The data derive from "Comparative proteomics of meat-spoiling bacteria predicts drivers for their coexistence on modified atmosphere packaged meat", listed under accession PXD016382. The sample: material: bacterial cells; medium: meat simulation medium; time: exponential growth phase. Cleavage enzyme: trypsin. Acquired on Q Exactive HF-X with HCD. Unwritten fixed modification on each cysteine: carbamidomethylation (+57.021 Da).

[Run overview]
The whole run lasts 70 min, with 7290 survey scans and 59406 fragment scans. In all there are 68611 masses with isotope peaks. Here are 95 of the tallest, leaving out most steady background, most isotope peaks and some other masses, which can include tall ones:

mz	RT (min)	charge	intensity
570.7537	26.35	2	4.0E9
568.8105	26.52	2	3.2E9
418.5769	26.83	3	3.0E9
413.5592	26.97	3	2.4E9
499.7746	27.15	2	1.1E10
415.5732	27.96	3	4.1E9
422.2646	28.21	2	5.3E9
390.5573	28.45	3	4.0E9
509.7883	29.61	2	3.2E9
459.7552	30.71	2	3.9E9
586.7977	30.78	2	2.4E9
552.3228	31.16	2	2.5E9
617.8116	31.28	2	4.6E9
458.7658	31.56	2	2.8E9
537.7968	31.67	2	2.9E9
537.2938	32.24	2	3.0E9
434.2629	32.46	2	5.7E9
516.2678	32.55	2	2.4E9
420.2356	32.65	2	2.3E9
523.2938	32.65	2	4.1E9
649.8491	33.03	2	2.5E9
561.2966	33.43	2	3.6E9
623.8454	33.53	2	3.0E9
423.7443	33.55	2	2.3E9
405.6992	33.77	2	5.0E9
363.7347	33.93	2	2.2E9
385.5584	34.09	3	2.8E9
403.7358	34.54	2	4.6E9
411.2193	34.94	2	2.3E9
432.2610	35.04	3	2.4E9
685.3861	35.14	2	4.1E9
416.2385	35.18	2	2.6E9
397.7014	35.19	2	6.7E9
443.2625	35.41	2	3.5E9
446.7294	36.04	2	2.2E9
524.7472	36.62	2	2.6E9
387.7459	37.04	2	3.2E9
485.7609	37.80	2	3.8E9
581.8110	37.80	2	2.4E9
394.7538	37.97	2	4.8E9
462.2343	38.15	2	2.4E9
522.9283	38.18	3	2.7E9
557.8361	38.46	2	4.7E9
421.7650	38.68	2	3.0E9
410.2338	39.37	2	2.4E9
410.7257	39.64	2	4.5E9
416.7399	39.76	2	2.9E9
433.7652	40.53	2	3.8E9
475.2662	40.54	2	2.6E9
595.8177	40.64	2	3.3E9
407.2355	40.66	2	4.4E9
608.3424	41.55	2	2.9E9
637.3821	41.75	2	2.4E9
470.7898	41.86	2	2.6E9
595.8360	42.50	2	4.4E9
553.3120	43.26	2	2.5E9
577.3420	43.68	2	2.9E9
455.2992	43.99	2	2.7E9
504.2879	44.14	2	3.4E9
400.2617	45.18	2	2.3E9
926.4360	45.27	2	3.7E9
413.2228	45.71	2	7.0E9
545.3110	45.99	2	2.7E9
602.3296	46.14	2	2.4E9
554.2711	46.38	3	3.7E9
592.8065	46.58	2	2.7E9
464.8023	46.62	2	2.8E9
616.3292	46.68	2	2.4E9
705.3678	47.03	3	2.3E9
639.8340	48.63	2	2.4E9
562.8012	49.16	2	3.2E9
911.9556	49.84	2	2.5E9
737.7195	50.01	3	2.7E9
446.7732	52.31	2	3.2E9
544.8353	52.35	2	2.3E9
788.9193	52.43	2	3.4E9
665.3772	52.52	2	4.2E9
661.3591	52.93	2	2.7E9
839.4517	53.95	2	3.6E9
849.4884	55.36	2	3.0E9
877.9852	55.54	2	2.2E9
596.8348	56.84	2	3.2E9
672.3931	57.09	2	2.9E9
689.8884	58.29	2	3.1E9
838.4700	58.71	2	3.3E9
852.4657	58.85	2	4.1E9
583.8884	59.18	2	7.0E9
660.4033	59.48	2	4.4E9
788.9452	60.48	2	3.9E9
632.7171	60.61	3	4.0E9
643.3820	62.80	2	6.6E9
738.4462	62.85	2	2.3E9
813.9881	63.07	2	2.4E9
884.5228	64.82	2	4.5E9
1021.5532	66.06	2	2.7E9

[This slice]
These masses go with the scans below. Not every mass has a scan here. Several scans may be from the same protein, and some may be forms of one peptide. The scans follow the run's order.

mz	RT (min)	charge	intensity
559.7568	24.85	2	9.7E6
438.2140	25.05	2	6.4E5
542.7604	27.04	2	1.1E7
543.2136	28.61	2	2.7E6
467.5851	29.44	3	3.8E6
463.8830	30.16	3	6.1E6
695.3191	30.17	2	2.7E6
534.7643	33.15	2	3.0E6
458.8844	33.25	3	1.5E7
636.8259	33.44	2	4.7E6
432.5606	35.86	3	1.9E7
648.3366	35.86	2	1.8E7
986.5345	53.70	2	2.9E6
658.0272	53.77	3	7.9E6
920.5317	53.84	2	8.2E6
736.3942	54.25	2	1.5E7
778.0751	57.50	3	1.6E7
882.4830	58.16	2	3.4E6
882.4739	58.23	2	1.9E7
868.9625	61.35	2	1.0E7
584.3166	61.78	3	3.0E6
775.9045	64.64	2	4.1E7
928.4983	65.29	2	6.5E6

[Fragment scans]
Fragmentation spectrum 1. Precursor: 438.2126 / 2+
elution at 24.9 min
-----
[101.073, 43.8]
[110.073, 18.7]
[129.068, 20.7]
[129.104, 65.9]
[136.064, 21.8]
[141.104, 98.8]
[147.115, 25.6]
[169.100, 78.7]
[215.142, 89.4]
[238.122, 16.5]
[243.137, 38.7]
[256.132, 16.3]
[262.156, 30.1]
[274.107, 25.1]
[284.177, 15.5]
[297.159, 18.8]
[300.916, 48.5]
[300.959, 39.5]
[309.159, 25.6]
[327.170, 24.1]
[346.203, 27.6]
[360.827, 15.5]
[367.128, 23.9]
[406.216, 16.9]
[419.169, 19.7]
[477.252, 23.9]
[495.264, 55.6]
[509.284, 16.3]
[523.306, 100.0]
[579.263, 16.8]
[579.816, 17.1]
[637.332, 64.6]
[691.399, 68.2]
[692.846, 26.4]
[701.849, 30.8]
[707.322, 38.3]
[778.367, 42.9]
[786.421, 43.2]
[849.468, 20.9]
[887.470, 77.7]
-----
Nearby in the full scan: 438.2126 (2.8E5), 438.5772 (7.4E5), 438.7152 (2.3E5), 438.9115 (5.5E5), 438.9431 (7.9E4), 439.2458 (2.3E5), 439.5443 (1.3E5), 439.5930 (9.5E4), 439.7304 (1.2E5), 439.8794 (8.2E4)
Assignment: PAQEMGSR 35%; alternatively another sequence or form 65%
Interpreted peaks: 101.073: imm. Q; 141.104: a2; 169.100: b2; 262.156: y2; 297.159: b3; 579.263: y5; 707.322: y6; 778.367: y7

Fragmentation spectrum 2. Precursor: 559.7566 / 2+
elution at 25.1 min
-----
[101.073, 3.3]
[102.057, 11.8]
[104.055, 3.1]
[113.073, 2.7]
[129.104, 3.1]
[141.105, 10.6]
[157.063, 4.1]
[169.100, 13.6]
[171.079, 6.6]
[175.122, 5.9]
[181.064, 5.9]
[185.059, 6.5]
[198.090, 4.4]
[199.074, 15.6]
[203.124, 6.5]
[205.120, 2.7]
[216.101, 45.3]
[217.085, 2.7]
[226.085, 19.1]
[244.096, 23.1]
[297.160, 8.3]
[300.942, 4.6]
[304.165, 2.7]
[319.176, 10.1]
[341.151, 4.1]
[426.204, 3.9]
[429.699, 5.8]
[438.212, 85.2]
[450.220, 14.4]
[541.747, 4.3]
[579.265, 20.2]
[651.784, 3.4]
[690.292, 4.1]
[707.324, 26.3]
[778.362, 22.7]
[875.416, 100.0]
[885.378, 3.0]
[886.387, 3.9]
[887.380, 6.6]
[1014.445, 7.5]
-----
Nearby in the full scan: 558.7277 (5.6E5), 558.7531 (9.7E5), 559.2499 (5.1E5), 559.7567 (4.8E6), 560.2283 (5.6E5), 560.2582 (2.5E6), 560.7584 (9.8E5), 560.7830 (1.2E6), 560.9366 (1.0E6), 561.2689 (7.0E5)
Assignment: NEPAQEMGSR 99%
Interpreted peaks: 101.073: imm. Q; 102.057: imm. E; 104.055: imm. M; 141.105: int PA-CO; 169.100: int PA; 175.122: y1; 216.101: a2; 226.085: b2-H2O; 244.096: b2; 297.160: int PAQ; 319.176: y3; 341.151: b3; 426.204: int EPAQ; 429.699: y8-NH3++; 438.212: y8++; 450.220: y4; 579.265: y5; 690.292: y6-NH3; 707.324: y6; 778.362: y7; 875.416: y8

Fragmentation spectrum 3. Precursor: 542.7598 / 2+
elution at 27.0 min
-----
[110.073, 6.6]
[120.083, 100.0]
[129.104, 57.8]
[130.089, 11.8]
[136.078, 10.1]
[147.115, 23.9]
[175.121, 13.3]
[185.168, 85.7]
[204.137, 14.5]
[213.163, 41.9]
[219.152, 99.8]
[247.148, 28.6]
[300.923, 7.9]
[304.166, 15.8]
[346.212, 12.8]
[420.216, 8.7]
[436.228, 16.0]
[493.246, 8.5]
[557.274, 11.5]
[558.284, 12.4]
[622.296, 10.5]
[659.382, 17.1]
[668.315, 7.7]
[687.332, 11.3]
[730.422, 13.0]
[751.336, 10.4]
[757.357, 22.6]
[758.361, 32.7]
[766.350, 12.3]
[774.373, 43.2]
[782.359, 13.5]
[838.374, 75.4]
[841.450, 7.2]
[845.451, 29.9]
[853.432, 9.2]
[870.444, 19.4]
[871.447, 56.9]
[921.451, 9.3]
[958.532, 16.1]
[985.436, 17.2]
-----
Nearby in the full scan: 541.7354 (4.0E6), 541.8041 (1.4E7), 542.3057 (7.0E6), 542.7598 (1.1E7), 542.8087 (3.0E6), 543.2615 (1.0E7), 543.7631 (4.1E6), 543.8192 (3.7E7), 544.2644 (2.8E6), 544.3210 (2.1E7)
Assignment: VFSEEM(+15.99)AQK 99%
Interpreted peaks: 120.083: imm. F; 129.104: y1-H2O; 130.089: y1-NH3; 147.115: y1; 219.152: a2; 247.148: b2; 346.212: y3; 493.246: y4; 622.296: y5; 751.336: y6; 774.373: y7-CH4SO; 838.374: y7; 985.436: y8
Likely also present: VIIAEHTDGK/2 at m/z 541.80, with 204.137: y2; 213.163: b2; 420.216: y4; 557.274: y5; 757.357: y7; 870.444: y8

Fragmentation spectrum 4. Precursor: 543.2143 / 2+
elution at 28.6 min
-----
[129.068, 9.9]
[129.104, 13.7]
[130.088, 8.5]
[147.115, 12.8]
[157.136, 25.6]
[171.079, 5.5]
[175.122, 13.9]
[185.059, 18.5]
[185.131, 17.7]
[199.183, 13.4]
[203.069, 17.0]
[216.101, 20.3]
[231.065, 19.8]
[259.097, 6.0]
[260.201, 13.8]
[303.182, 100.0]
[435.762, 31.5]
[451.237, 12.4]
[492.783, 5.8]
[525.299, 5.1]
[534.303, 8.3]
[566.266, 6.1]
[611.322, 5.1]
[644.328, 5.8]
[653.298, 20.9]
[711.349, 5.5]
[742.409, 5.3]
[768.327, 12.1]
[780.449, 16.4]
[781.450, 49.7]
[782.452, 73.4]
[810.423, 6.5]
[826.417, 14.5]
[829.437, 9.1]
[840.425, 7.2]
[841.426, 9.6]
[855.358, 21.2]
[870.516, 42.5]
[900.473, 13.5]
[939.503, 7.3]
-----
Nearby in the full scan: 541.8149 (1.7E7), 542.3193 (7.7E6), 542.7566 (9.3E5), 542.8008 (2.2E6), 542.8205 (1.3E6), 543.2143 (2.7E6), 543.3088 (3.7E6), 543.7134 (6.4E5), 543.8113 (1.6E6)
Assignment: DDSDSDFER 99%
Interpreted peaks: 175.122: y1; 203.069: a2; 231.065: b2; 451.237: y3; 566.266: y4; 653.298: y5; 768.327: y6; 855.358: y7

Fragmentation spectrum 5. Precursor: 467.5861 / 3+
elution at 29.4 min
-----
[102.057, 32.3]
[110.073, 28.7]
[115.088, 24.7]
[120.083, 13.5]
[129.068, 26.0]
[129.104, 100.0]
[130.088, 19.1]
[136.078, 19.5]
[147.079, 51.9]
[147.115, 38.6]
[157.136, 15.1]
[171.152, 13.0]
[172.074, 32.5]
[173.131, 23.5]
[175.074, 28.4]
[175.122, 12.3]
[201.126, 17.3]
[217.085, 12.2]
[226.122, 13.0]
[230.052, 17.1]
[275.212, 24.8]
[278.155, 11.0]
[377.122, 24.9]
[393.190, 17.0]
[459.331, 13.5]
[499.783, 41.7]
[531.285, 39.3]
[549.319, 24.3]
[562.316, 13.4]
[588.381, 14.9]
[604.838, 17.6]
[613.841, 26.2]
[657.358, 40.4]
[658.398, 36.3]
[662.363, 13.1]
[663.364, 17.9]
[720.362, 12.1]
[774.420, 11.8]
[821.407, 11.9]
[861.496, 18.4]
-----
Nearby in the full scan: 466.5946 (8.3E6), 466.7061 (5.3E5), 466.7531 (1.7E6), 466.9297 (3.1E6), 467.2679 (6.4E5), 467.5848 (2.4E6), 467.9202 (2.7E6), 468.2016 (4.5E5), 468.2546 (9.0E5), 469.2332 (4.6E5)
Assignment: SSEVHCIEAIKK 99%
Interpreted peaks: 102.057: imm. E; 110.073: imm. H; 129.104: y1-H2O; 130.088: y1-NH3; 147.079: a2; 147.115: y1; 175.074: b2; 217.085: int SE; 275.212: y2; 459.331: y4; 499.783: y8++; 549.319: y9++; 588.381: y5; 604.838: y10-H2O++; 613.841: y10++; 657.358: y11++; 861.496: y7

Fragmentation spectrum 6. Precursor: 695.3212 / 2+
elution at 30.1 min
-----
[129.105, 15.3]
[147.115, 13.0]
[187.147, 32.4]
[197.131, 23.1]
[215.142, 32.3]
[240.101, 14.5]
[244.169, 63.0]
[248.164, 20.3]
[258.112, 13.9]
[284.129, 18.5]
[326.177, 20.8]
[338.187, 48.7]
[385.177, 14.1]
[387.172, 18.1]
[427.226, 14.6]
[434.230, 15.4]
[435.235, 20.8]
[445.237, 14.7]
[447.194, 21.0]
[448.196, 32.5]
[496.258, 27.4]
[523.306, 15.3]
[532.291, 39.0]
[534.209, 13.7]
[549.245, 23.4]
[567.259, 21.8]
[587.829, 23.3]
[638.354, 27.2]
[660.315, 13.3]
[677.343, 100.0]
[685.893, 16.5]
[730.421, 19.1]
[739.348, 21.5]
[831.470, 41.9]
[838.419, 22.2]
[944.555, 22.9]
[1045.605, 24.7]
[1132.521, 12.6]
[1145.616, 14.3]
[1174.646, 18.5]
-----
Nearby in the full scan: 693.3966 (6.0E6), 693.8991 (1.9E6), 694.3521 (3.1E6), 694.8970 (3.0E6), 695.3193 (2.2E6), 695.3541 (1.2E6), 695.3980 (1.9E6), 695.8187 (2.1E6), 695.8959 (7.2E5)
Assignment: EQFM(+15.99)VENPHDK 99%
Interpreted peaks: 129.105: y1-H2O; 147.115: y1; 240.101: b2-H2O; 258.112: b2; 387.172: b3-H2O; 496.258: y4; 534.209: b4-H2O; 739.348: y6; 838.419: y7; 1132.521: y9
Likely also present: LTETLTTQKEPK/2 at m/z 694.90, with 215.142: b2; 244.169: y2; 445.237: b4; 730.421: y6; 831.470: y7; 944.555: y8; 1045.605: y9; 1145.616: b10; 1174.646: y10

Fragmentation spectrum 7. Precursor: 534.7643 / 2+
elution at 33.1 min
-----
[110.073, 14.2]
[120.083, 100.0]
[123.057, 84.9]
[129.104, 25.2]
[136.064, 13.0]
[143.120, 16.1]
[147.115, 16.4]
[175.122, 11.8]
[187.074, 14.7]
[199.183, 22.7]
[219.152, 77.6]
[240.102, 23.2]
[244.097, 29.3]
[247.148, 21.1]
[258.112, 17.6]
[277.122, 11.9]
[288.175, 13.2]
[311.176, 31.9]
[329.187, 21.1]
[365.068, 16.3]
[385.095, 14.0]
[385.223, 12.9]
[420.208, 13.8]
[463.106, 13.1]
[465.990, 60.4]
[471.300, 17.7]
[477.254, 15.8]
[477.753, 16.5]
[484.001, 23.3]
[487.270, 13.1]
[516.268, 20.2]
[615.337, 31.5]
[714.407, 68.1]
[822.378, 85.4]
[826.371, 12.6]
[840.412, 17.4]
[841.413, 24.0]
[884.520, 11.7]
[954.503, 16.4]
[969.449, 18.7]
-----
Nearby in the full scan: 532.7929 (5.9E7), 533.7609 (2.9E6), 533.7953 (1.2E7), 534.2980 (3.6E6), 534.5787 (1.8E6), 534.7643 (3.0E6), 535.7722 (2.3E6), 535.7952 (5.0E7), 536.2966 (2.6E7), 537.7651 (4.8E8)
Against scan 3, the neutral mass is about 15.99 Da lighter. Recurring here: that scan's b2 and y1. Moved by the same mass: scan 3's y4 to 477.254, y7 to 822.378, y8 to 969.449.
Assignment: VFSEEMAQK 99%
Interpreted peaks: 120.083: imm. F; 129.104: y1-H2O; 147.115: y1; 219.152: a2; 247.148: b2; 329.187: y3-NH3; 477.254: y4; 822.378: y7; 969.449: y8

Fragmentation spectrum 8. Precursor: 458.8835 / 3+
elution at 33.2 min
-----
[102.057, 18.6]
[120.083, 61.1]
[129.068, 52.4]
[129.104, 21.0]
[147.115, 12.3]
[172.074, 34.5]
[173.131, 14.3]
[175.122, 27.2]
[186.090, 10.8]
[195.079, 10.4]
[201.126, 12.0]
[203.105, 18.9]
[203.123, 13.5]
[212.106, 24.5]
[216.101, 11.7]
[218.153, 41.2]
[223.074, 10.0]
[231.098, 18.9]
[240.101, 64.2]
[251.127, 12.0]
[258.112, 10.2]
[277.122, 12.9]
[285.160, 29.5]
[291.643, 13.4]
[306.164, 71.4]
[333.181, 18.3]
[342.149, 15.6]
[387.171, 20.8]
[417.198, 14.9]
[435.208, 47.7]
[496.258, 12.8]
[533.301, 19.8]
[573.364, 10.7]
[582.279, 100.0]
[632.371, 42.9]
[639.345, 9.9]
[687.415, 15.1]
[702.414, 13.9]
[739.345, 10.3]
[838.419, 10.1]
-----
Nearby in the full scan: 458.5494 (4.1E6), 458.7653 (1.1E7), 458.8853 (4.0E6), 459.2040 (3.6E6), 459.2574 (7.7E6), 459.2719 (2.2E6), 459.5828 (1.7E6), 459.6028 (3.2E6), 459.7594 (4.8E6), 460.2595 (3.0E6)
Assignment: EQFMVENPHDK selected as M+1 99%
Interpreted peaks: 102.057: a1; 120.083: imm. F; 129.104: y1-H2O; 147.115: y1; 240.101: b2-H2O; 258.112: b2; 387.171: b3-H2O; 496.258: y4; 739.345: y6; 838.419: y7

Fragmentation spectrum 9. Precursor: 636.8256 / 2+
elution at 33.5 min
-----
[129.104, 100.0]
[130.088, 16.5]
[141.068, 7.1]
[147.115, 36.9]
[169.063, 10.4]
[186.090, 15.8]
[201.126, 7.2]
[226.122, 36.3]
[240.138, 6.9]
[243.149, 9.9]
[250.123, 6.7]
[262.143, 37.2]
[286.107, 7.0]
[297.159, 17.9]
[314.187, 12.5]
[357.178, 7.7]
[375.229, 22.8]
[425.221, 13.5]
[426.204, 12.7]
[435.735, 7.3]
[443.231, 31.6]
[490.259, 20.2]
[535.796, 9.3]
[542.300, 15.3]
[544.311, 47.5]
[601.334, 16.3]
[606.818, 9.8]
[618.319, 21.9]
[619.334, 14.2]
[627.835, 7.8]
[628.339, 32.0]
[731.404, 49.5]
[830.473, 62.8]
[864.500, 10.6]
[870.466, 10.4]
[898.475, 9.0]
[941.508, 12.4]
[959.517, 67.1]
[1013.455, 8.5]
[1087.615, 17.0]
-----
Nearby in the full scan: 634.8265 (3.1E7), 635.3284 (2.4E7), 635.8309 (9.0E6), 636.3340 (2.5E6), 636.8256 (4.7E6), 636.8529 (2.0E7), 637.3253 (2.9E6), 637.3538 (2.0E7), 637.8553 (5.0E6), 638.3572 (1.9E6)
Assignment: SSEVHCIEAIK 65%; alternatively another sequence or form 35%
Interpreted peaks: 130.088: y1-NH3; 147.115: y1; 286.107: b3-H2O; 435.735: y7++; 870.466: y7; 1013.455: b9

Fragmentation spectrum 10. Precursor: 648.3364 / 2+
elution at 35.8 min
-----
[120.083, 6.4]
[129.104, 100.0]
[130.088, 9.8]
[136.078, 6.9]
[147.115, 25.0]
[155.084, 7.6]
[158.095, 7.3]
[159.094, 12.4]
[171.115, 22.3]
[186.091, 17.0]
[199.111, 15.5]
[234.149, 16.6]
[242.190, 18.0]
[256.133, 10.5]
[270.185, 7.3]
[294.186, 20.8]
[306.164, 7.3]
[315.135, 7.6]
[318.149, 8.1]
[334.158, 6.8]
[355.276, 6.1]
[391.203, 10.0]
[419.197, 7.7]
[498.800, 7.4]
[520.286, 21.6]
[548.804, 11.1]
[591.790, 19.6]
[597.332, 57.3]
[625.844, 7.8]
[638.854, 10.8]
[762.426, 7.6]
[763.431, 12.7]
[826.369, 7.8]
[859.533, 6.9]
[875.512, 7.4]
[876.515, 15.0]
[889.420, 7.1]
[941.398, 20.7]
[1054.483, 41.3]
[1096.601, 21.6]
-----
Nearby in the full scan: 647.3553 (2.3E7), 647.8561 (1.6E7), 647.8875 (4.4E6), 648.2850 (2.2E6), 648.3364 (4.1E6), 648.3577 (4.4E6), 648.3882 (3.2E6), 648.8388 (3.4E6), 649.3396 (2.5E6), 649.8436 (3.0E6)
Assignment: IKIDSDNFSEK 98%
Interpreted peaks: 120.083: imm. F; 129.104: y1-H2O; 130.088: y1-NH3; 147.115: y1; 242.190: b2; 355.276: b3; 591.790: y10++; 826.369: y7; 941.398: y8; 1054.483: y9
Likely also present: TPGYINKPEFK/2 at m/z 647.36, with 199.111: b2; 256.133: b3; 294.186: y2; 419.197: b4; 520.286: y4; 762.426: y6; 875.512: y7

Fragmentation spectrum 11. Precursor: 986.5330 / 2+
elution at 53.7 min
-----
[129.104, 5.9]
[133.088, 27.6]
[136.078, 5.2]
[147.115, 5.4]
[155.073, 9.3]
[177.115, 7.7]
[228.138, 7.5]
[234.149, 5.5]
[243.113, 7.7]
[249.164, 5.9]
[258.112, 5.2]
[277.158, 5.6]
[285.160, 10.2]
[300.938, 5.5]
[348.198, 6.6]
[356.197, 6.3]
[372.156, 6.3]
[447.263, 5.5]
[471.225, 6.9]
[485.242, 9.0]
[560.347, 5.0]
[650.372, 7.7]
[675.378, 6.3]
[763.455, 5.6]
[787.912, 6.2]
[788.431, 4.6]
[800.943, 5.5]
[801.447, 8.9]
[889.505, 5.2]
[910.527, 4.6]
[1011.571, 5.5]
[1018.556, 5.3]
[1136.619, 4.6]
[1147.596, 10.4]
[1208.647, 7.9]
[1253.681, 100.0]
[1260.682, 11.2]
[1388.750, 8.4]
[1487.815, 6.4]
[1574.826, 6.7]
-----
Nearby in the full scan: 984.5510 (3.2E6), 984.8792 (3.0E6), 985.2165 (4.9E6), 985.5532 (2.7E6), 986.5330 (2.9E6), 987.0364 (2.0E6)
Assignment: INQEVQLEETIDLNVSK 99%
Interpreted peaks: 129.104: y1-H2O; 147.115: y1; 228.138: b2; 234.149: y2; 356.197: b3; 372.156: int NQE; 447.263: y4; 471.225: int NQEV; 485.242: b4; 560.347: y5; 675.378: y6; 889.505: y8; 1018.556: y9; 1147.596: y10; 1260.682: y11; 1388.750: y12; 1487.815: y13

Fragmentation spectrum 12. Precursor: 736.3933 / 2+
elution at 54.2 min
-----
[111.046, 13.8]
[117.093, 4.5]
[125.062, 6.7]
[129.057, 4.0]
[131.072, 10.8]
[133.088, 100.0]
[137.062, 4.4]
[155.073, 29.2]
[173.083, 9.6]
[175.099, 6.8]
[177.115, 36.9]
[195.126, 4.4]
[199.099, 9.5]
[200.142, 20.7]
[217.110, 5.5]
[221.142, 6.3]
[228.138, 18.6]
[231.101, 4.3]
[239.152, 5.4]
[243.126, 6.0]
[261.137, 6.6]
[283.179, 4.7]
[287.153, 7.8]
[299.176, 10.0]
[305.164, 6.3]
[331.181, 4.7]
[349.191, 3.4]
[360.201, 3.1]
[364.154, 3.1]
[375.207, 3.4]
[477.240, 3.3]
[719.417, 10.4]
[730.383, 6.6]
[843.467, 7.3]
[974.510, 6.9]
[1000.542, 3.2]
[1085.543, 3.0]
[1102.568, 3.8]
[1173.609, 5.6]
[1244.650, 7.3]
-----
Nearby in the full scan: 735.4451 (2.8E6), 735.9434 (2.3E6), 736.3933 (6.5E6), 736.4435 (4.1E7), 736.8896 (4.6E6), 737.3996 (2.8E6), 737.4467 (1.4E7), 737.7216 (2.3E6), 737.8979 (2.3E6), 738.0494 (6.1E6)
Assignment: NIAAQMLSDINGPK 90%
Interpreted peaks: 200.142: a2; 228.138: b2; 283.179: y3-H2O; 299.176: b3; 730.383: y7; 843.467: y8; 974.510: y9; 1085.543: y10-NH3; 1102.568: y10; 1173.609: y11; 1244.650: y12

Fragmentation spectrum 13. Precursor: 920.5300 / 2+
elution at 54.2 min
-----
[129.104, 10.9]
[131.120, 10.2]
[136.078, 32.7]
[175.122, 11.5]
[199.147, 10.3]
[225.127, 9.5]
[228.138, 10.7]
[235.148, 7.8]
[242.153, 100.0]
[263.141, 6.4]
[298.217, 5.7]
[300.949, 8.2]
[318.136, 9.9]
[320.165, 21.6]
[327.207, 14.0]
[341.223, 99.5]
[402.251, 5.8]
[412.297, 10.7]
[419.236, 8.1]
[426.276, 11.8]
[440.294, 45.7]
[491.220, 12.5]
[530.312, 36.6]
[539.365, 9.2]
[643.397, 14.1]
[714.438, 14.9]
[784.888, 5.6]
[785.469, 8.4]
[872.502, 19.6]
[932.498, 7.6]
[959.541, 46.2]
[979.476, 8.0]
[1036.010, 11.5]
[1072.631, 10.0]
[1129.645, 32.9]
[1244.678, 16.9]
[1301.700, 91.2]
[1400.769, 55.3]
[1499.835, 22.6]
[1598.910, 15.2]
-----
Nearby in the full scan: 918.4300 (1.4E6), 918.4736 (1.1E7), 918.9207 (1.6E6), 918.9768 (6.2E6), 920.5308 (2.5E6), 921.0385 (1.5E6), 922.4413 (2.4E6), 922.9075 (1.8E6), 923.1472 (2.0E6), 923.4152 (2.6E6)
Assignment: IQVVVGDGLSSAAIGANIR 99%
Interpreted peaks: 175.122: y1; 199.147: int VV; 225.127: b2-NH3; 228.138: int QV; 242.153: b2; 298.217: int VVV; 327.207: int QVV; 341.223: b3; 402.251: y3; 412.297: a4; 426.276: int QVVV; 440.294: b4; 530.312: y5; 539.365: b5; 643.397: y6; 714.438: y7; 785.469: y8; 872.502: y9; 959.541: y10; 1072.631: y11; 1129.645: y12; 1244.678: y13; 1301.700: y14; 1400.769: y15; 1499.835: y16; 1598.910: y17

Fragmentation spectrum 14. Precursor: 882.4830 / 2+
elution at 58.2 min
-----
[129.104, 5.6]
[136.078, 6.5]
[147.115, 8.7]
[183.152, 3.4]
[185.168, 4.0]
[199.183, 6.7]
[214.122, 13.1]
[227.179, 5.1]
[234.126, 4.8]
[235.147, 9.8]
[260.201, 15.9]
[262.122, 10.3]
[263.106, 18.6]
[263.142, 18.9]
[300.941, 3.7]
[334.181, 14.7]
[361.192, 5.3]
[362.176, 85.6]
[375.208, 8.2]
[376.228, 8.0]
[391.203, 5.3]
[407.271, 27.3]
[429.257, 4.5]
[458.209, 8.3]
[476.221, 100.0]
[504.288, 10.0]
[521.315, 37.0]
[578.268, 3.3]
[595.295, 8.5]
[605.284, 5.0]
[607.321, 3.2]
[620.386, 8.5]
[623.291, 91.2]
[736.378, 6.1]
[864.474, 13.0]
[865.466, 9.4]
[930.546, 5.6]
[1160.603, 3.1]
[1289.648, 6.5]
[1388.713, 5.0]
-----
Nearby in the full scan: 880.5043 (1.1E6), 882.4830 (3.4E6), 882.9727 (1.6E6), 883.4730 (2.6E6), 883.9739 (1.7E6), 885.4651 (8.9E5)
Assignment: VYIVEDDPIILESMK 90%
Interpreted peaks: 129.104: y1-H2O; 136.078: imm. Y; 147.115: y1; 235.147: a2; 263.142: b2; 376.228: b3; 476.221: y4-H2O; 607.321: y5; 930.546: y8; 1160.603: y10; 1289.648: y11; 1388.713: y12

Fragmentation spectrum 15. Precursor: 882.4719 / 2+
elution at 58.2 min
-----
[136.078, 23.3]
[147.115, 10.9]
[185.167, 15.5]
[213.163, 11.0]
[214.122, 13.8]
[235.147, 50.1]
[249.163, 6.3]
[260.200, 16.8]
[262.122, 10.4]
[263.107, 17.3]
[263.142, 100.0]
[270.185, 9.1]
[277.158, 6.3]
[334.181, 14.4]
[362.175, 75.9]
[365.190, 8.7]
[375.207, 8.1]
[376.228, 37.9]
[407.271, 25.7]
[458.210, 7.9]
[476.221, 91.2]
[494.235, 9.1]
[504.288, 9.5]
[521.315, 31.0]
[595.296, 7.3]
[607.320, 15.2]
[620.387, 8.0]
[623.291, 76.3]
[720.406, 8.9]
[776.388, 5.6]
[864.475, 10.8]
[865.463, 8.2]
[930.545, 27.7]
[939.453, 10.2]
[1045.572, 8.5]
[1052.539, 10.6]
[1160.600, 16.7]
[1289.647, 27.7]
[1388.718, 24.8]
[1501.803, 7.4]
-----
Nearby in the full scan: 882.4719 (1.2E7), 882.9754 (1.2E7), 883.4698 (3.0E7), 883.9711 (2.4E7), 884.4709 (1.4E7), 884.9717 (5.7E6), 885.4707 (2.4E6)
The same precursor as scan 14 and at about the same time. The peaks in common include that scan's b2, b3, y1, y5, y8, y10, y11 and y12.
Assignment: VYIVEDDPIILESMK 99%
Interpreted peaks: 136.078: imm. Y; 147.115: y1; 185.167: int IV-CO; 213.163: int IV; 235.147: a2; 249.163: int YI-CO; 263.142: b2; 277.158: int YI; 365.190: y3; 376.228: b3; 476.221: y4-H2O; 494.235: y4; 607.320: y5; 720.406: y6; 930.545: y8; 1045.572: y9; 1160.600: y10; 1289.647: y11; 1388.718: y12; 1501.803: y13

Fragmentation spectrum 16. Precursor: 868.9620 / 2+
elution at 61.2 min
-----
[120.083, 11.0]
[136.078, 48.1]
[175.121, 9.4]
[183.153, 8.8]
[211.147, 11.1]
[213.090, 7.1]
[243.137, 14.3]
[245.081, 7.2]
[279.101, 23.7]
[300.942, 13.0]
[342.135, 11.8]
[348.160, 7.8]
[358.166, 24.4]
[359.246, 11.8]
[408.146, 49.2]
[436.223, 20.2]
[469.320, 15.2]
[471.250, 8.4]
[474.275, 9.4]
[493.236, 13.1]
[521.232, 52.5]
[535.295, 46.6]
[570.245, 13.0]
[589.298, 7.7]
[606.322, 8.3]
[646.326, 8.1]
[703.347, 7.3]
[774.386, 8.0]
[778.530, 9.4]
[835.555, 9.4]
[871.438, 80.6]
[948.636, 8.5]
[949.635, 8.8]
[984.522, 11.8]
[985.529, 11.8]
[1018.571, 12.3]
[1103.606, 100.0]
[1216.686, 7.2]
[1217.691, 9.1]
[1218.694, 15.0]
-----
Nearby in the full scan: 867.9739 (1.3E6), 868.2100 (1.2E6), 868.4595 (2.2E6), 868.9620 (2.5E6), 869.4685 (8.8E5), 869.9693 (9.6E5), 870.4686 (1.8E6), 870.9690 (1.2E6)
Assignment: YDELIPLMVQPGSFK 90%
Interpreted peaks: 120.083: imm. F; 136.078: imm. Y; 183.153: int IP-CO; 211.147: int IP; 243.137: int EL; 245.081: int DE; 279.101: b2; 358.166: int DEL; 408.146: b3; 471.250: int DELI; 493.236: a4; 521.232: b4; 535.295: y5; 646.326: y6-NH3; 1103.606: y10; 1216.686: y11; 1217.691: y11 M+1

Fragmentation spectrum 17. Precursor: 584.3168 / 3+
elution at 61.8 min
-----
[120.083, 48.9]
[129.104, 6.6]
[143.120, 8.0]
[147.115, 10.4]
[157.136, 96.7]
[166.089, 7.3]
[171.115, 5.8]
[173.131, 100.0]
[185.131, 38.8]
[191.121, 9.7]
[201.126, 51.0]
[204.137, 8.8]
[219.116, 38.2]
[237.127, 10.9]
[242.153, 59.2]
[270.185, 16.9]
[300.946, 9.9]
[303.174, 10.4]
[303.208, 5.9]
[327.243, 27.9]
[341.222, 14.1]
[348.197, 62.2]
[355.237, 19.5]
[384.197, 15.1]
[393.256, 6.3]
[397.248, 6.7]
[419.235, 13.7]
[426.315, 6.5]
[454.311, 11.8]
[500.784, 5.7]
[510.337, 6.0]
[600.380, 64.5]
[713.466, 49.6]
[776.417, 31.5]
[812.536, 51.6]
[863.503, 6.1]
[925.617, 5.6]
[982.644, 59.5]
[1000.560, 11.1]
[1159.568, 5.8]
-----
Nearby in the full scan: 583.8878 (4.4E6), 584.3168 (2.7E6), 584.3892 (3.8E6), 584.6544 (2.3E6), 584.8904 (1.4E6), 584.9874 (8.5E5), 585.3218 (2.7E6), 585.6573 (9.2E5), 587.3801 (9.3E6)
Assignment: none found

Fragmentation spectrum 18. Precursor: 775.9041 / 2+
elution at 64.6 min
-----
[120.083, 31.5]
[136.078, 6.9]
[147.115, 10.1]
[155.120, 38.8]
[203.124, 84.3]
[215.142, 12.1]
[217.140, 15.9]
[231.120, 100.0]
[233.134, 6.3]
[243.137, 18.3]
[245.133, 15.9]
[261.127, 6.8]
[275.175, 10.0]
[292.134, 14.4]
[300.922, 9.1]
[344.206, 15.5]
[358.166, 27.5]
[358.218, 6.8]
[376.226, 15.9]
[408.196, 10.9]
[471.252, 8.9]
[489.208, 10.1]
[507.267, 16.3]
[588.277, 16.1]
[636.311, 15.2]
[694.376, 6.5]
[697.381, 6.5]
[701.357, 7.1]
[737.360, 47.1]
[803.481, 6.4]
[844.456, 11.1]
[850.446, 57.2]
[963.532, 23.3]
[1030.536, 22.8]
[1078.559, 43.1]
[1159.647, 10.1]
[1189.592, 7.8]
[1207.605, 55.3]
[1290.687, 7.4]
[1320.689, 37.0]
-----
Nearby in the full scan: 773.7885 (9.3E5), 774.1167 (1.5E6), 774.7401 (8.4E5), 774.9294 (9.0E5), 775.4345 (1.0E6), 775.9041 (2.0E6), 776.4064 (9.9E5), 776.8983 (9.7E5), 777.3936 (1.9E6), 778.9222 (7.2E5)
Assignment: VMIEDILTEMTGAK 99%
Interpreted peaks: 147.115: y1; 203.124: a2; 215.142: int LT; 217.140: int MI-CO; 231.120: b2; 243.137: int IE; 245.133: int MI; 275.175: y3; 344.206: b3; 358.166: int IED; 358.218: y4-H2O; 376.226: y4; 471.252: int IEDI; 489.208: int MIED; 507.267: y5; 588.277: b5; 636.311: y6; 701.357: b6; 737.360: y7; 850.446: y8; 963.532: y9; 1078.559: y10; 1189.592: y11-H2O; 1207.605: y11; 1320.689: y12

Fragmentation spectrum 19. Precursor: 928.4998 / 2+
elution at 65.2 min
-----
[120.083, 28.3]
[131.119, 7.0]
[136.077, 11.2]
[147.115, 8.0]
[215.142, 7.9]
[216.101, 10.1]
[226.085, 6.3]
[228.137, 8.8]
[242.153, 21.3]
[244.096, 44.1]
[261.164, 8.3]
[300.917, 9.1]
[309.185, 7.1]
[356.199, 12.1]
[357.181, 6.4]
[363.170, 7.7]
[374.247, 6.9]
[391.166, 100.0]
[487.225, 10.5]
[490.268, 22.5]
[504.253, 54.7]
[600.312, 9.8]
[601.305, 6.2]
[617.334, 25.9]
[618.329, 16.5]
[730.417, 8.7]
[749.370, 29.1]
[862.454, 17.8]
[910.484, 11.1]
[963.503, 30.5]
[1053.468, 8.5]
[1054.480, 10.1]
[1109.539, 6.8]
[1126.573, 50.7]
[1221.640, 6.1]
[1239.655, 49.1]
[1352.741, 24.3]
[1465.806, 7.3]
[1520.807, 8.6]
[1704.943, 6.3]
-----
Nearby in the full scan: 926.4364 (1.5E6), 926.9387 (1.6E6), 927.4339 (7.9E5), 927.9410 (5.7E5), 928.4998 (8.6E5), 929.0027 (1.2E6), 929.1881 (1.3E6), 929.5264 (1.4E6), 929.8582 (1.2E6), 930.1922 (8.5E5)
Assignment: NEFLILYTLMQNQTK 99%
Interpreted peaks: 120.083: imm. F; 136.077: imm. Y; 147.115: y1; 215.142: int TL; 216.101: a2; 226.085: b2-H2O; 244.096: b2; 261.164: int FL; 363.170: a3; 374.247: int FLI; 391.166: b3; 487.225: b4-NH3; 490.268: y4; 504.253: b4; 600.312: b5-NH3; 601.305: y5-NH3; 617.334: b5; 618.329: y5; 730.417: b6; 749.370: y6; 862.454: y7; 963.503: y8; 1109.539: y9-NH3; 1126.573: y9; 1221.640: b10-NH3; 1239.655: y10; 1352.741: y11

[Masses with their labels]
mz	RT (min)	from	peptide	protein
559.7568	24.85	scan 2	NEPAQEMGSR	Uncharacterized protein (A0A1D2L5Z1)
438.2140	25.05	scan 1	PAQEMGSR (only a guess)	Uncharacterized protein (A0A1D2L5Z1), if the peptide is right
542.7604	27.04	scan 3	VFSEEM(+15.99)AQK	eutC
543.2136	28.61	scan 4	DDSDSDFER	Uncharacterized protein (A0A1D2L5Z1)
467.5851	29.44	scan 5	SSEVHCIEAIKK	MarR family transcriptional regulator (A0A1D2KIB3)
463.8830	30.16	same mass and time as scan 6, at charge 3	EQFM(+15.99)VENPHDK	eutC
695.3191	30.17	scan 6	EQFM(+15.99)VENPHDK	eutC
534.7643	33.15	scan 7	VFSEEMAQK	eutC
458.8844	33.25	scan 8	EQFMVENPHDK selected as M+1	eutC
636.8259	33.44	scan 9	SSEVHCIEAIK (uncertain)	MarR family transcriptional regulator (A0A1D2KIB3), if the peptide is right
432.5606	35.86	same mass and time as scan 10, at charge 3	IKIDSDNFSEK	Uncharacterized protein (A0A1D2L5Z1)
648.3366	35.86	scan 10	IKIDSDNFSEK	Uncharacterized protein (A0A1D2L5Z1)
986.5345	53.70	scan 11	INQEVQLEETIDLNVSK	Uncharacterized protein (A0A1D2L5Z1)
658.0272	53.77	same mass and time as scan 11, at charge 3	INQEVQLEETIDLNVSK	Uncharacterized protein (A0A1D2L5Z1)
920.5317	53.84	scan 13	IQVVVGDGLSSAAIGANIR	eutC
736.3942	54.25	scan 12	NIAAQMLSDINGPK	Uncharacterized protein (A0A1D2L5Z1)
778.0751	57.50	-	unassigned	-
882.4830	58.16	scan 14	VYIVEDDPIILESMK	DNA-binding response regulator (A0A291C1E7)
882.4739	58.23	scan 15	VYIVEDDPIILESMK	DNA-binding response regulator (A0A291C1E7)
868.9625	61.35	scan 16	YDELIPLMVQPGSFK	Uncharacterized protein (A0A1D2L5Z1)
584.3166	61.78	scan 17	unassigned	-
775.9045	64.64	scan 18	VMIEDILTEMTGAK	eutC
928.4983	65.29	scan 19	NEFLILYTLMQNQTK	DNA-binding response regulator (A0A291C1E7)

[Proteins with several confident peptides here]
- Scans 2, 4, 10, 11, 12 and 16: 6 peptides of Uncharacterized protein (CNY62_00430, A0A1D2L5Z1). These scans cover residues 83-92, 144-158, 177-190, 239-249, 275-291 and 433-441 of its 516 residues. Scan 1 may belong here too.
- Scans 3, 6, 7, 8, 13 and 18: 4 peptides of Ethanolamine ammonia-lyase small subunit (eutC, A0A1D2LYJ2). These scans cover residues 8-21, 56-66, 144-152 and 163-181 of its 297 residues.
- Scans 14, 15 and 19: 2 peptides of DNA-binding response regulator (CNY62_09305, A0A291C1E7). These scans cover residues 4-18 and 157-171 of its 225 residues.